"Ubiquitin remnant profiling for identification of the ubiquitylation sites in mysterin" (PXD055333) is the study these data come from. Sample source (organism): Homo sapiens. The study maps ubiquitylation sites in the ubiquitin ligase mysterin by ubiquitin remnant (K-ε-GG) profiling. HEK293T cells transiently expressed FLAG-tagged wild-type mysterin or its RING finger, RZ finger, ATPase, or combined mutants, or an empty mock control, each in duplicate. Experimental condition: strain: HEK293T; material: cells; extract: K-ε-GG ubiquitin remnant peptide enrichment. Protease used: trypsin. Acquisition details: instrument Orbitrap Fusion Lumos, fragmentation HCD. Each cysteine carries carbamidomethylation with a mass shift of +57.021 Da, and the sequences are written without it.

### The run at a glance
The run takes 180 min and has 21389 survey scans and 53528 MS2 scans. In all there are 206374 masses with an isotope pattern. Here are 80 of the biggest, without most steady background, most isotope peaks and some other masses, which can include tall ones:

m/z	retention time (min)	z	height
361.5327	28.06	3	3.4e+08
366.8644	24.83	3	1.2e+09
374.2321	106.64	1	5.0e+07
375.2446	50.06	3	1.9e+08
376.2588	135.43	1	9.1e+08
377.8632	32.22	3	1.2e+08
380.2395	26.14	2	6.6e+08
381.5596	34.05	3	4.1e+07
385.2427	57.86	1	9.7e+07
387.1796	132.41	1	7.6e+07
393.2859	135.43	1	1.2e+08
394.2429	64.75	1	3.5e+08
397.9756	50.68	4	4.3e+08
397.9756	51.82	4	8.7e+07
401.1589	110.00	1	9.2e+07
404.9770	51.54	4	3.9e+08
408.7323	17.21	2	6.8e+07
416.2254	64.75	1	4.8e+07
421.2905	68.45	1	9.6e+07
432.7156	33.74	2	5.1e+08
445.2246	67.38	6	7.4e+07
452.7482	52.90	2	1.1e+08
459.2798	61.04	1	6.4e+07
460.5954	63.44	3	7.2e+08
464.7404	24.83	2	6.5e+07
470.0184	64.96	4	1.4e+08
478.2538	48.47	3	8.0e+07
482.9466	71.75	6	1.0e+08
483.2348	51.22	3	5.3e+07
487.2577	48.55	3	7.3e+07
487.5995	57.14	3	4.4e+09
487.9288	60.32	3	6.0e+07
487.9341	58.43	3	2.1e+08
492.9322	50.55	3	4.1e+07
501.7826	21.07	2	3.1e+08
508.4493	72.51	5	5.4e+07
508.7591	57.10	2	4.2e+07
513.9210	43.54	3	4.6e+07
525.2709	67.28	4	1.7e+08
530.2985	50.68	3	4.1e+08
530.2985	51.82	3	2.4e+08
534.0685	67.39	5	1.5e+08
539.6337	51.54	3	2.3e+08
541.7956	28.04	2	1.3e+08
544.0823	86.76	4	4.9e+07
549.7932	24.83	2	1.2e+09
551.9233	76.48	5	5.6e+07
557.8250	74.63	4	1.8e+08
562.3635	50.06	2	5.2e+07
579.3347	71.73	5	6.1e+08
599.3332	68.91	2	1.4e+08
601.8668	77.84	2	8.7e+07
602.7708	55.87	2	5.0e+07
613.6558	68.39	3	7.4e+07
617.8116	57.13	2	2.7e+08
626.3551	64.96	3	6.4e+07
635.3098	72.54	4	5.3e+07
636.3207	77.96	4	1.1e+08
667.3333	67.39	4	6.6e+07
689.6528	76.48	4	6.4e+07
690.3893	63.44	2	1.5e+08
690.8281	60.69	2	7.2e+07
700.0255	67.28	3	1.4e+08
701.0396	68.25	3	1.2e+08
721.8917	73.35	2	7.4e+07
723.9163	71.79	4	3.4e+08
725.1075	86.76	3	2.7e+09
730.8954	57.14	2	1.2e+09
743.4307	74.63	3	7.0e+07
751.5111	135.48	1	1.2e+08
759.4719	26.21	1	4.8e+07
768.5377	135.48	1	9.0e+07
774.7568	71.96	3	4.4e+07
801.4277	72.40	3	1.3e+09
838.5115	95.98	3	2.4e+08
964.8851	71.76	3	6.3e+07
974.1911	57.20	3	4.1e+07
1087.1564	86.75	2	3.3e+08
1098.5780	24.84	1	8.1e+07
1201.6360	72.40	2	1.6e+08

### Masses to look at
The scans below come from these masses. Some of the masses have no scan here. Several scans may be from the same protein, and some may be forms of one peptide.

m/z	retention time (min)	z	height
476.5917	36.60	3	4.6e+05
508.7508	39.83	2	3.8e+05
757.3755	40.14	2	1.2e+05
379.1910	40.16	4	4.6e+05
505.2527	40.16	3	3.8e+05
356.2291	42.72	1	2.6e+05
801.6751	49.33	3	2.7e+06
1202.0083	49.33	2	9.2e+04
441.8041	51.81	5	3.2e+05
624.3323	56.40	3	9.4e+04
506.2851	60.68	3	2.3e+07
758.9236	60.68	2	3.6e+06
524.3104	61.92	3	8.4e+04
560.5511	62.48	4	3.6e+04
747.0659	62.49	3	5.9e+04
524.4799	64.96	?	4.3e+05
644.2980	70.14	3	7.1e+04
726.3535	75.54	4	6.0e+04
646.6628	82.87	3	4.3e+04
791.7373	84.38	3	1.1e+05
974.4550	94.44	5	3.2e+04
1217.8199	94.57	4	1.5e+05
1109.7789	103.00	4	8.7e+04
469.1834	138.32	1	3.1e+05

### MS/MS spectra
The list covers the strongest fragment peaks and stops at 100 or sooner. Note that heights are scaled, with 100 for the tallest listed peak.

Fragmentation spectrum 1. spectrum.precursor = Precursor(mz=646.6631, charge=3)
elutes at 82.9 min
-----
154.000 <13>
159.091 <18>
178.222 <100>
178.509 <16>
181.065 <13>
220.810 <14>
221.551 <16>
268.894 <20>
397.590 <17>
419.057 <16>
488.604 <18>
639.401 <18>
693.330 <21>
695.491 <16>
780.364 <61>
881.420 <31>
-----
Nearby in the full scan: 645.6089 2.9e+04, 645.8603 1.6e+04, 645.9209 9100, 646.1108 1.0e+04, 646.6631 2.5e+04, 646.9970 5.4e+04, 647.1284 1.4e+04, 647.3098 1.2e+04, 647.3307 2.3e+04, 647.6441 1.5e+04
Match: SIK[GG]SILDWTSFNQER (60%)
Protein: Alpha-galactosidase A (GLA, P06280), if the peptide is right
Marked peaks: {"159.091": "imm. W", "693.330": "y5", "780.364": "y6", "881.420": "y7"}

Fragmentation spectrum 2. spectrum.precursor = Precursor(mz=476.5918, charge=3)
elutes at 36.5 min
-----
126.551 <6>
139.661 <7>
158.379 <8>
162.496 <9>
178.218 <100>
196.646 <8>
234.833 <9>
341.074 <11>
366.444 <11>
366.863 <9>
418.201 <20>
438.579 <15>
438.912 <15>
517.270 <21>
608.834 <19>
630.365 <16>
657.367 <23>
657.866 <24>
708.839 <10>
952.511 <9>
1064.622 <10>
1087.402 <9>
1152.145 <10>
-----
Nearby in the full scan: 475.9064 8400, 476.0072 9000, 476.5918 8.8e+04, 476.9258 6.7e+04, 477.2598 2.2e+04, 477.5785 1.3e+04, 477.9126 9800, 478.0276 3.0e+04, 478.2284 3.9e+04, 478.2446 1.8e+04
Match: NPK[GG]TDKLVNER (60%); alternatively NPKTDK[GG]LVNER (40%)
Too few site-determining ions to place the modification firmly.
Protein: Sodium/potassium-transporting ATPase subunit alpha-1 (ATP1A1, P05023)
Marked peaks for the leading candidate: {"418.201": "y3", "438.579": "y10^3", "438.912": "y10^3+i", "517.270": "y4", "608.834": "y9^2", "630.365": "y5", "657.367": "y10^2", "657.866": "y10^2+i"}

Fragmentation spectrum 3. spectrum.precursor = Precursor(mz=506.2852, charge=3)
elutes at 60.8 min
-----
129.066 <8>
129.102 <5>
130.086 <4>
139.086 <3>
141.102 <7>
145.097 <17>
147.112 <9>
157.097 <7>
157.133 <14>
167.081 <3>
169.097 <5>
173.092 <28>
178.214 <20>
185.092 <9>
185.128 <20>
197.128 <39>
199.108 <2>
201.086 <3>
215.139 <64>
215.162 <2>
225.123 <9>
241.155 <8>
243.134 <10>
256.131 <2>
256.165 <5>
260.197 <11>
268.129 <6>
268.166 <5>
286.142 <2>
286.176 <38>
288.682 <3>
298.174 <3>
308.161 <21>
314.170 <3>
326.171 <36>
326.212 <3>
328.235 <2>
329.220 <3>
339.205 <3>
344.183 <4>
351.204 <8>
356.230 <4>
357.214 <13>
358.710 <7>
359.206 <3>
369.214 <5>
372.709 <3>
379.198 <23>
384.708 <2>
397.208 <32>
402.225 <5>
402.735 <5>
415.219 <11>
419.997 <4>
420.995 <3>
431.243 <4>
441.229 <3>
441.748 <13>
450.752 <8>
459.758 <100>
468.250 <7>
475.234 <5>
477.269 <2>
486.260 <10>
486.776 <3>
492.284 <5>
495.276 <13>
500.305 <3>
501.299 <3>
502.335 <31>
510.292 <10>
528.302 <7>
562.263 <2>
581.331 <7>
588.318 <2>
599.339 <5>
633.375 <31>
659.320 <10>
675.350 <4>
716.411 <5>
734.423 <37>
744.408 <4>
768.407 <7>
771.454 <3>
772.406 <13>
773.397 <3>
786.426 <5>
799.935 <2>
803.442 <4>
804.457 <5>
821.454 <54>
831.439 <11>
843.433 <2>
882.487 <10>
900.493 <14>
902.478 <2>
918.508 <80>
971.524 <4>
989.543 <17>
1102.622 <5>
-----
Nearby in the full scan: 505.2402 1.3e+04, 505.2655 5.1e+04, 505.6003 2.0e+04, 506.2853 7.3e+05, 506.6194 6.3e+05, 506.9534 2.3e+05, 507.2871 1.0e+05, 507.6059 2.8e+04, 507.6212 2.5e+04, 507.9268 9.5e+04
Match: EITALAPSTMK[GG]IK (99%)
Protein: Actin, cytoplasmic 2 (ACTG1, P63261) (or a close relative)
Marked peaks: {"129.102": "y1-H2O", "130.086": "y1-NH3", "141.102": "internal-AP-CO", "145.097": "internal-TA-CO", "147.112": "y1", "157.097": "internal-PS-CO", "157.133": "internal-AL-CO", "167.081": "internal-PS-H2O", "169.097": "internal-AP", "173.092": "internal-TA", "185.092": "internal-PS", "185.128": "internal-AL", "215.139": "a2", "225.123": "b2-H2O", "243.134": "b2", "256.131": "internal-APS", "256.165": "internal-ALA", "260.197": "y2", "268.129": "internal-PST-H2O", "268.166": "internal-ITA-H2O", "286.142": "internal-PST", "286.176": "internal-ITA", "326.171": "b3-H2O", "328.235": "internal-K[GG]I-CO", "344.183": "b3", "356.230": "internal-K[GG]I", "357.214": "internal-TALA", "358.710": "y5-H2O^2", "369.214": "internal-LAPS", "397.208": "b4-H2O", "402.225": "y6-H2O^2", "415.219": "b4", "450.752": "y7-H2O^2", "459.758": "y7^2", "475.234": "internal-TMK[GG]", "495.276": "y8^2", "500.305": "a5", "502.335": "y3", "510.292": "b5-H2O", "528.302": "b5", "562.263": "internal-STMK[GG]", "581.331": "b6-H2O", "588.318": "internal-TMK[GG]I", "599.339": "b6", "633.375": "y4", "659.320": "internal-PSTMK[GG]", "716.411": "y5-H2O", "734.423": "y5", "772.406": "internal-PSTMK[GG]I", "803.442": "y6-H2O", "821.454": "y6", "900.493": "y7-H2O", "918.508": "y7", "989.543": "y8", "1102.622": "y9"}

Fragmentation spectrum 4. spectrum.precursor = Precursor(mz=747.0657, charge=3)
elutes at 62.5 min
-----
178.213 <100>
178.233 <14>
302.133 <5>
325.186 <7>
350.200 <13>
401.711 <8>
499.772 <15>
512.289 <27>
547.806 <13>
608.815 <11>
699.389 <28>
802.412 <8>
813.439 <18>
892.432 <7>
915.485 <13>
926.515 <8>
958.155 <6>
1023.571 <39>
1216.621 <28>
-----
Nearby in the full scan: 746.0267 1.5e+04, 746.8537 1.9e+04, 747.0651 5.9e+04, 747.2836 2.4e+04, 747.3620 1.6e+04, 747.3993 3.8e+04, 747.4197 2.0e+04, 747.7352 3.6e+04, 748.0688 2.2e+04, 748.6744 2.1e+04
Match: PEEHPVLLTEAPLNPK[GG]ANR (90%)
Protein: Actin, cytoplasmic 2 (ACTG1, P63261) (or a close relative)
Marked peaks: {"302.133": "internal-TEA", "325.186": "internal-PLN", "350.200": "y5^2", "401.711": "b7^2", "499.772": "b9-H2O^2", "512.289": "y8^2", "547.806": "y9^2", "608.815": "b11^2", "699.389": "y5", "802.412": "b7", "813.439": "y6", "915.485": "b8", "926.515": "y7", "1023.571": "y8", "1216.621": "b11"}

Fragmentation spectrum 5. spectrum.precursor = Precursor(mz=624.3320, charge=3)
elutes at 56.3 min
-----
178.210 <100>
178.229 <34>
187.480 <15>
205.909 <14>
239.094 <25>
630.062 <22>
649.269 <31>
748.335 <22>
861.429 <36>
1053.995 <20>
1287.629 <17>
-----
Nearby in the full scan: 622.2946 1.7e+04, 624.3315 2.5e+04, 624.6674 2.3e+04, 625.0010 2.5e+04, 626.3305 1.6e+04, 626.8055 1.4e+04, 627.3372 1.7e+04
Match: TSPQQK[GG]LIIVEGCQR (60%)
Protein: Sodium/potassium-transporting ATPase subunit alpha-1 (ATP1A1, P05023) (or a close relative), if the peptide is right
Marked peaks: {"649.269": "y5", "748.335": "y6", "861.429": "y7"}

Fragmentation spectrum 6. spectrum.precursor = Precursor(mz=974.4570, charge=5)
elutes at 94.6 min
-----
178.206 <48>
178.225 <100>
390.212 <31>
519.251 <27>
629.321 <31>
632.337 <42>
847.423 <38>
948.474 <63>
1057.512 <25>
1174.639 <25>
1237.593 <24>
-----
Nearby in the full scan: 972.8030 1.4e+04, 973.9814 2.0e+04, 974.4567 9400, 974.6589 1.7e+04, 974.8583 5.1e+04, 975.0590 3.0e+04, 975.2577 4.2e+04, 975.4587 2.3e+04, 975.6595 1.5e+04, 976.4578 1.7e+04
Match: TDGK[GG]IVQYECEGDTCQEEK[GG]IDALQLEYSYLLTSQLESQR (40%)
Protein: BRCA1-associated protein (BRAP, Q7Z569), if the peptide is right
Marked peaks: {"390.212": "y3", "519.251": "y4", "629.321": "b5", "632.337": "y5", "847.423": "y7", "948.474": "y8", "1174.639": "y10"}

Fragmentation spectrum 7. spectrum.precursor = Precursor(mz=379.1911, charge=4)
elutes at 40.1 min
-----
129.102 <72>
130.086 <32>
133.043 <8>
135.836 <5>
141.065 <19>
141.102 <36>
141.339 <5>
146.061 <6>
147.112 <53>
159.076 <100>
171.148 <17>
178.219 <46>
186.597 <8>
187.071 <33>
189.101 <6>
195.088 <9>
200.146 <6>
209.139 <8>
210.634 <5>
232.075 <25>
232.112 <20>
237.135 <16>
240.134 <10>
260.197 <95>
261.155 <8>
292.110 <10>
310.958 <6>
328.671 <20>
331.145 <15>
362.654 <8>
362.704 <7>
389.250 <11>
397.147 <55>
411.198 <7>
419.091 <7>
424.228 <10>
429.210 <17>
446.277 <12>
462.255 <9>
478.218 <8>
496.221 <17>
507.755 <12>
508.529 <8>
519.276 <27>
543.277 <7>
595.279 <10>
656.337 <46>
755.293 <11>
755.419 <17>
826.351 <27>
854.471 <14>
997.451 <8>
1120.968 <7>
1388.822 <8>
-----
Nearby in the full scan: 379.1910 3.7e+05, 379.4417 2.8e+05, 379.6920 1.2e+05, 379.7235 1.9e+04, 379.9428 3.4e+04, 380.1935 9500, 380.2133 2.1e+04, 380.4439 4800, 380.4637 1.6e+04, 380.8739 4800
Match: DAK[GG]ACVVHGSDLK (99%)
Protein: Sodium/potassium-transporting ATPase subunit alpha-1 (ATP1A1, P05023)
Marked peaks: {"129.102": "y1-H2O", "130.086": "y1-NH3", "133.043": "imm. C(cam)", "147.112": "y1", "159.076": "a2", "187.071": "b2", "195.088": "internal-HG", "209.139": "internal-VH-CO", "232.075": "internal-AC", "237.135": "internal-VH", "260.197": "y2", "328.671": "y6^2", "331.145": "internal-ACV", "397.147": "internal-HGSD", "411.198": "b3-H2O", "429.210": "b3", "462.255": "y4", "507.755": "y9^2", "519.276": "y5", "543.277": "y10^2", "656.337": "y6", "854.471": "y8"}

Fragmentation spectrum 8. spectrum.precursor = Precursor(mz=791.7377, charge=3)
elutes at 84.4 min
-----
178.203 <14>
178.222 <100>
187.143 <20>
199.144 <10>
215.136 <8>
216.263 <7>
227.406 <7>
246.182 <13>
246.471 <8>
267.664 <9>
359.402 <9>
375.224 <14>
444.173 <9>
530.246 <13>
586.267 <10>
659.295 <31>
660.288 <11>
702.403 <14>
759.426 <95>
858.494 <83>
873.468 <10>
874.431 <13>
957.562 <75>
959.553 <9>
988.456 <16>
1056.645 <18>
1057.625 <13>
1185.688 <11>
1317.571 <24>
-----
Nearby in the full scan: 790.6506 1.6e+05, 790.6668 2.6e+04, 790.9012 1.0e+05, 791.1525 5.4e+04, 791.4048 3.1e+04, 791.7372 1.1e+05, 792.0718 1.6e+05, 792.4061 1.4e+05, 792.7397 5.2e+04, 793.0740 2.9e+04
Match: NGEK[GG]MSINAEEVVVGDLVEVK (99%)
Protein: Sodium/potassium-transporting ATPase subunit alpha-1 (ATP1A1, P05023)
Marked peaks: {"199.144": "internal-VV", "246.182": "y2", "375.224": "y3", "444.173": "internal-NAEE", "530.246": "b9^2", "659.295": "b11^2", "702.403": "y6", "759.426": "y7", "858.494": "y8", "957.562": "y9", "988.456": "b8", "1056.645": "y10", "1185.688": "y11", "1317.571": "b11"}

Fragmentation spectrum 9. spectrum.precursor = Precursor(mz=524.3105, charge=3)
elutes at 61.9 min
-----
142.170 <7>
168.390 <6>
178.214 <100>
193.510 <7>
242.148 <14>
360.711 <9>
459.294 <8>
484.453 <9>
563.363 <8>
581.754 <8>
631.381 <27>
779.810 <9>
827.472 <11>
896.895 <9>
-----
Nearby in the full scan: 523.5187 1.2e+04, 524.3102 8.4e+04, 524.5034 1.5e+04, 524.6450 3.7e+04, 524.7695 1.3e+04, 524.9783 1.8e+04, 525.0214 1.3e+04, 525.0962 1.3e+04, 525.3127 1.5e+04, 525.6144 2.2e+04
Match: LQK[GG]LETLTALQAK (90%)
Protein: Acyl-CoA-binding domain-containing protein 5 (ACBD5, Q5T8D3)
Marked peaks: {"242.148": "b2", "459.294": "y4", "631.381": "y6", "827.472": "b6"}

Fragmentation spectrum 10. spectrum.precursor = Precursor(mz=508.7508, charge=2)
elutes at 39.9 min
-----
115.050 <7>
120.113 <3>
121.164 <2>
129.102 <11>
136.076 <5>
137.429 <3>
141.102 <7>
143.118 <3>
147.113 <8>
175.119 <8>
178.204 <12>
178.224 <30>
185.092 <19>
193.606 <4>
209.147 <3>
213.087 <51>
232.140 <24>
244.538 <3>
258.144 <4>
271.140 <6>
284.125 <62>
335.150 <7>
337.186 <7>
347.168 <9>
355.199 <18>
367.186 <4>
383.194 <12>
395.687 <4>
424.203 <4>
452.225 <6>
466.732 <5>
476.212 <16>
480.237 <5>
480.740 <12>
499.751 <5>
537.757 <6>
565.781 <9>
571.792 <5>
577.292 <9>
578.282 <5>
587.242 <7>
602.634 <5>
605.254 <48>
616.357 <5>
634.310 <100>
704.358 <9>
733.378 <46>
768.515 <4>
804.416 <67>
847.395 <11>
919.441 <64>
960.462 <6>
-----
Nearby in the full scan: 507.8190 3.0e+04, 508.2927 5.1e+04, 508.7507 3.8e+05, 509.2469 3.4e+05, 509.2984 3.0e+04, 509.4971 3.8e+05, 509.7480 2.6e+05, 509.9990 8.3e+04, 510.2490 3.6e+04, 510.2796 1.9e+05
Match: PDAVGK[GG]CR (99%)
Protein: Sodium/potassium-transporting ATPase subunit alpha-1 (ATP1A1, P05023) (or a close relative)
Marked peaks: {"175.119": "y1", "185.092": "a2", "213.087": "b2", "284.125": "b3", "335.150": "y2", "355.199": "a4", "383.194": "b4", "499.751": "precursor-H2O^2", "577.292": "y3", "634.310": "y4", "733.378": "y5", "804.416": "y6", "919.441": "y7"}

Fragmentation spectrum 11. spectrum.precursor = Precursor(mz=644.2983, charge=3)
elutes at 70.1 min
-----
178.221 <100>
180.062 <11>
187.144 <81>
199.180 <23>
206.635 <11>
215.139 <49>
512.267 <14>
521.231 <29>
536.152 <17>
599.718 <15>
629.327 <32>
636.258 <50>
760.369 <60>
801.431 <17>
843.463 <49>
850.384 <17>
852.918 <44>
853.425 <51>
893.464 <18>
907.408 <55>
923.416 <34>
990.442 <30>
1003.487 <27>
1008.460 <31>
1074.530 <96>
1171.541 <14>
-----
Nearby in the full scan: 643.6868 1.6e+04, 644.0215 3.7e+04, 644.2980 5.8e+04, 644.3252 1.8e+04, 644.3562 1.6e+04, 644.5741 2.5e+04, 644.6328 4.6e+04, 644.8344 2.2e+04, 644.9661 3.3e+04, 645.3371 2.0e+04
Match: K[GG]GTDIMYTGTLDCWR (99%)
Protein: ADP/ATP translocase 2 (SLC25A5, P05141)
Marked peaks: {"521.231": "y3", "629.327": "b5", "636.258": "y4", "760.369": "b6", "850.384": "y6", "907.408": "y7", "990.442": "y8-H2O", "1008.460": "y8"}

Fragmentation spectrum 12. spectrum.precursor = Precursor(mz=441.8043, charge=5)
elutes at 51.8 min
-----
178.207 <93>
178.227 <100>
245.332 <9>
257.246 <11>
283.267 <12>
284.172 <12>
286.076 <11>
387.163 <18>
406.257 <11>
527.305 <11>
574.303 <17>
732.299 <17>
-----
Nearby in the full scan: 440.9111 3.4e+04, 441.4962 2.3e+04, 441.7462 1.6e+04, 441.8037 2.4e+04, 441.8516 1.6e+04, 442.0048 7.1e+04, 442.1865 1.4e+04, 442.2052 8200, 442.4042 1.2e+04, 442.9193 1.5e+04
Match: DRDMDELK[GG]KEVSMDDHK (30%); alternatively DRDMDELKK[GG]EVSMDDHK (25%)
Too few site-determining ions to place the modification firmly.
Protein: Sodium/potassium-transporting ATPase subunit alpha-1 (ATP1A1, P05023), if the peptide is right
Marked peaks for the leading candidate: {"284.172": "y2", "387.163": "b3", "732.299": "y6"}

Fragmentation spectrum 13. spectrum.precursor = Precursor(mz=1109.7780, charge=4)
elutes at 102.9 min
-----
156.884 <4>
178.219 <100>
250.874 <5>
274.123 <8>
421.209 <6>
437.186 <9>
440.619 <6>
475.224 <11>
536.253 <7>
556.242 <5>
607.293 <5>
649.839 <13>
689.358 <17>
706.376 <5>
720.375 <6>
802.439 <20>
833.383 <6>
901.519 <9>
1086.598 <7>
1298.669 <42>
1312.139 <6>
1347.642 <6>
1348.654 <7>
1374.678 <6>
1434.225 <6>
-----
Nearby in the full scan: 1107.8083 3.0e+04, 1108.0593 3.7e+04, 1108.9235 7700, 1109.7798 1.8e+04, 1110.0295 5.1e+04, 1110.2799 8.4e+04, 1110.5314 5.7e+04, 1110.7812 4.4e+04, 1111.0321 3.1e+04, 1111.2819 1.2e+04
Match: LCYVALDFEQEMATAASSSSLEK[GG]SYELPDGQVITIGNER (90%)
Protein: Actin, cytoplasmic 2 (ACTG1, P63261) (or a close relative)
Marked peaks: {"274.123": "b2", "437.186": "b3", "475.224": "y4", "536.253": "b4", "607.293": "b5", "649.839": "y12^2", "689.358": "y6", "706.376": "y13^2", "720.375": "b6", "802.439": "y7", "901.519": "y8", "1086.598": "y10", "1298.669": "y12", "1312.139": "y23^2", "1347.642": "y24^2", "1374.678": "y25-NH3^2"}

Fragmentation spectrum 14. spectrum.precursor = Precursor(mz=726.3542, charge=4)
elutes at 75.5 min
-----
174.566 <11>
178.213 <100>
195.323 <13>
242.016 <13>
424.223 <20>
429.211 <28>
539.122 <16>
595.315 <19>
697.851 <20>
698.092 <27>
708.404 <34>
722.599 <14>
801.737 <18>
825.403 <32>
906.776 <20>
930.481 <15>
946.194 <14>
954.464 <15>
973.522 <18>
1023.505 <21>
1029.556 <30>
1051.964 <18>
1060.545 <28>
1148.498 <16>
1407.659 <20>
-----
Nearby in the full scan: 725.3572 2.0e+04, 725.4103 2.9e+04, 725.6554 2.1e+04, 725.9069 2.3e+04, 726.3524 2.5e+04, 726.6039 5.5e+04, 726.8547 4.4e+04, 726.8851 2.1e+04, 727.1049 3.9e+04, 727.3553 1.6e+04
Match: DAK[GG]ACVVHGSDLKDMTSEQLDDILK (85%)
Protein: Sodium/potassium-transporting ATPase subunit alpha-1 (ATP1A1, P05023)
Marked peaks: {"429.211": "b3", "801.737": "y21^3", "825.403": "y22^3", "954.464": "y17^2", "973.522": "y8", "1060.545": "y9", "1407.659": "y12"}

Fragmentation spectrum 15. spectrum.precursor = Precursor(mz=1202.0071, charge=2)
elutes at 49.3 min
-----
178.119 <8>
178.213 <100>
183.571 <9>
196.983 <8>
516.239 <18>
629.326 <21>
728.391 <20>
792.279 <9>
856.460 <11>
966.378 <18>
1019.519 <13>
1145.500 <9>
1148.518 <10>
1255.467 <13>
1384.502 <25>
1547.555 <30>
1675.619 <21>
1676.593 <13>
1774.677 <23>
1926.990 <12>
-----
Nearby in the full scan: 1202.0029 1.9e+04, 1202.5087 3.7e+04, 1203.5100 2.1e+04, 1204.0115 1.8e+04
Match: TDGK[GG]IVQYECEGDTCQEEK (90%)
Protein: BRCA1-associated protein (BRAP, Q7Z569)
Marked peaks: {"516.239": "b4", "629.326": "b5", "728.391": "b6", "856.460": "b7", "966.378": "y8", "1019.519": "b8", "1255.467": "y10", "1384.502": "y11", "1547.555": "y12", "1675.619": "y13", "1774.677": "y14"}

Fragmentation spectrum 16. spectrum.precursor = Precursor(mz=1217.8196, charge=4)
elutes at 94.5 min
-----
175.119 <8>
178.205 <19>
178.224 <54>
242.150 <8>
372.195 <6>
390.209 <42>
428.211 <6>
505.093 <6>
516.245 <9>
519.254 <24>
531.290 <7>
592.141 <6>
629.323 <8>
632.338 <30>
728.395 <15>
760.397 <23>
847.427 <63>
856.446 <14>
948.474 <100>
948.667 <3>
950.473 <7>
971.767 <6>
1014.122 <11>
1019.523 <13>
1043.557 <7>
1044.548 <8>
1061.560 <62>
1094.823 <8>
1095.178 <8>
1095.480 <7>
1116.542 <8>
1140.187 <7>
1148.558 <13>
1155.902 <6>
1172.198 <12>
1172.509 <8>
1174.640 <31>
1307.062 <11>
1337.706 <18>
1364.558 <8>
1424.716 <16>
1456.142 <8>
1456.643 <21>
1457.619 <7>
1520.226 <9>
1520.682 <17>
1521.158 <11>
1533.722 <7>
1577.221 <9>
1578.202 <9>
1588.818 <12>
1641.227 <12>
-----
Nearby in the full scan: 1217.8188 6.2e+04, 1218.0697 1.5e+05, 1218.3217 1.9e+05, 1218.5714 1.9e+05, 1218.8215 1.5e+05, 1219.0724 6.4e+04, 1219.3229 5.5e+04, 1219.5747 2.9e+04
Against scan 15, the neutral mass is about 2465.25 Da heavier. Shared peaks include that scan's b4, b5, b6, b7 and b8.
Match: TDGK[GG]IVQYECEGDTCQEEK[GG]IDALQLEYSYLLTSQLESQR (85%)
Protein: BRCA1-associated protein (BRAP, Q7Z569)
Marked peaks: {"175.119": "y1", "242.150": "internal-LQ", "372.195": "y3-H2O", "390.209": "y3", "428.211": "internal-DALQ", "516.245": "b4", "519.254": "y4", "531.290": "y9^2", "629.323": "b5", "632.338": "y5", "728.395": "b6", "760.397": "y6", "847.427": "y7", "856.446": "b7", "948.474": "y8", "1019.523": "b8", "1043.557": "y9-H2O", "1044.548": "y9-NH3", "1061.560": "y9", "1148.558": "b9", "1174.640": "y10", "1337.706": "y11", "1456.142": "b23^2", "1456.643": "b23^2+i", "1641.227": "b26^2"}

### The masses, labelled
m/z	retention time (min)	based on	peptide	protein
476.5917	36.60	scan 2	NPK[GG]TDKLVNER (site uncertain)	ATP1A1
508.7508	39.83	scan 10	PDAVGK[GG]CR	ATP1A1 (or a close relative)
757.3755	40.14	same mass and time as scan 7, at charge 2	DAK[GG]ACVVHGSDLK	ATP1A1
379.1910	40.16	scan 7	DAK[GG]ACVVHGSDLK	ATP1A1
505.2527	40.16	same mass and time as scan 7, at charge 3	DAK[GG]ACVVHGSDLK	ATP1A1
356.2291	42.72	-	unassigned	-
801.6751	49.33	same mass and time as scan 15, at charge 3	TDGK[GG]IVQYECEGDTCQEEK	BRAP
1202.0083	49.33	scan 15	TDGK[GG]IVQYECEGDTCQEEK	BRAP
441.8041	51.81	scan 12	DRDMDELK[GG]KEVSMDDHK (only a guess)	ATP1A1, if the peptide is right
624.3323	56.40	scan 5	TSPQQK[GG]LIIVEGCQR (uncertain)	ATP1A1 (or a close relative), if the peptide is right
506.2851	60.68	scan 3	EITALAPSTMK[GG]IK	ACTG1 (or a close relative)
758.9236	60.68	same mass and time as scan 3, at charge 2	EITALAPSTMK[GG]IK	ACTG1 (or a close relative)
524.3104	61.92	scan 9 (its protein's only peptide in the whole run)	LQK[GG]LETLTALQAK	ACBD5 (rests on one peptide)
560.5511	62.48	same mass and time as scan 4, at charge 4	PEEHPVLLTEAPLNPK[GG]ANR	ACTG1 (or a close relative)
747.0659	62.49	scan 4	PEEHPVLLTEAPLNPK[GG]ANR	ACTG1 (or a close relative)
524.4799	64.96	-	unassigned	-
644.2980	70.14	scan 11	K[GG]GTDIMYTGTLDCWR	SLC25A5
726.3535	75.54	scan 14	DAK[GG]ACVVHGSDLKDMTSEQLDDILK	ATP1A1
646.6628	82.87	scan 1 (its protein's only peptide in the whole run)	SIK[GG]SILDWTSFNQER (uncertain)	GLA, if the peptide is right (rests on one peptide)
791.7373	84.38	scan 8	NGEK[GG]MSINAEEVVVGDLVEVK	ATP1A1
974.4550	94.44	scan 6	TDGK[GG]IVQYECEGDTCQEEK[GG]IDALQLEYSYLLTSQLESQR (only a guess)	BRAP, if the peptide is right
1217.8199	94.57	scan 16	TDGK[GG]IVQYECEGDTCQEEK[GG]IDALQLEYSYLLTSQLESQR	BRAP
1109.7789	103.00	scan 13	LCYVALDFEQEMATAASSSSLEK[GG]SYELPDGQVITIGNER	ACTG1 (or a close relative)
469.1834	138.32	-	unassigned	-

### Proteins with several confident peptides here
- Scans 2, 7, 8, 10 and 14: 5 peptides of Sodium/potassium-transporting ATPase subunit alpha-1 (ATP1A1, P05023). These scans cover residues 174-194, 600-607, 659-683 and 838-848 of its 1023 residues. 1 of the peptides could also come from a close relative. Scans 5 and 12 may belong here too.
- Scans 3, 4 and 13: 3 peptides of Actin, cytoplasmic 2 (ACTG1, P63261). These scans cover residues 98-116, 216-254 and 316-328 of its 375 residues. Each could also come from a close relative.
- Scans 15 and 16: 2 peptides of BRCA1-associated protein (BRAP, Q7Z569). These scans cover residues 382-420 of its 592 residues. Scan 6 may belong here too.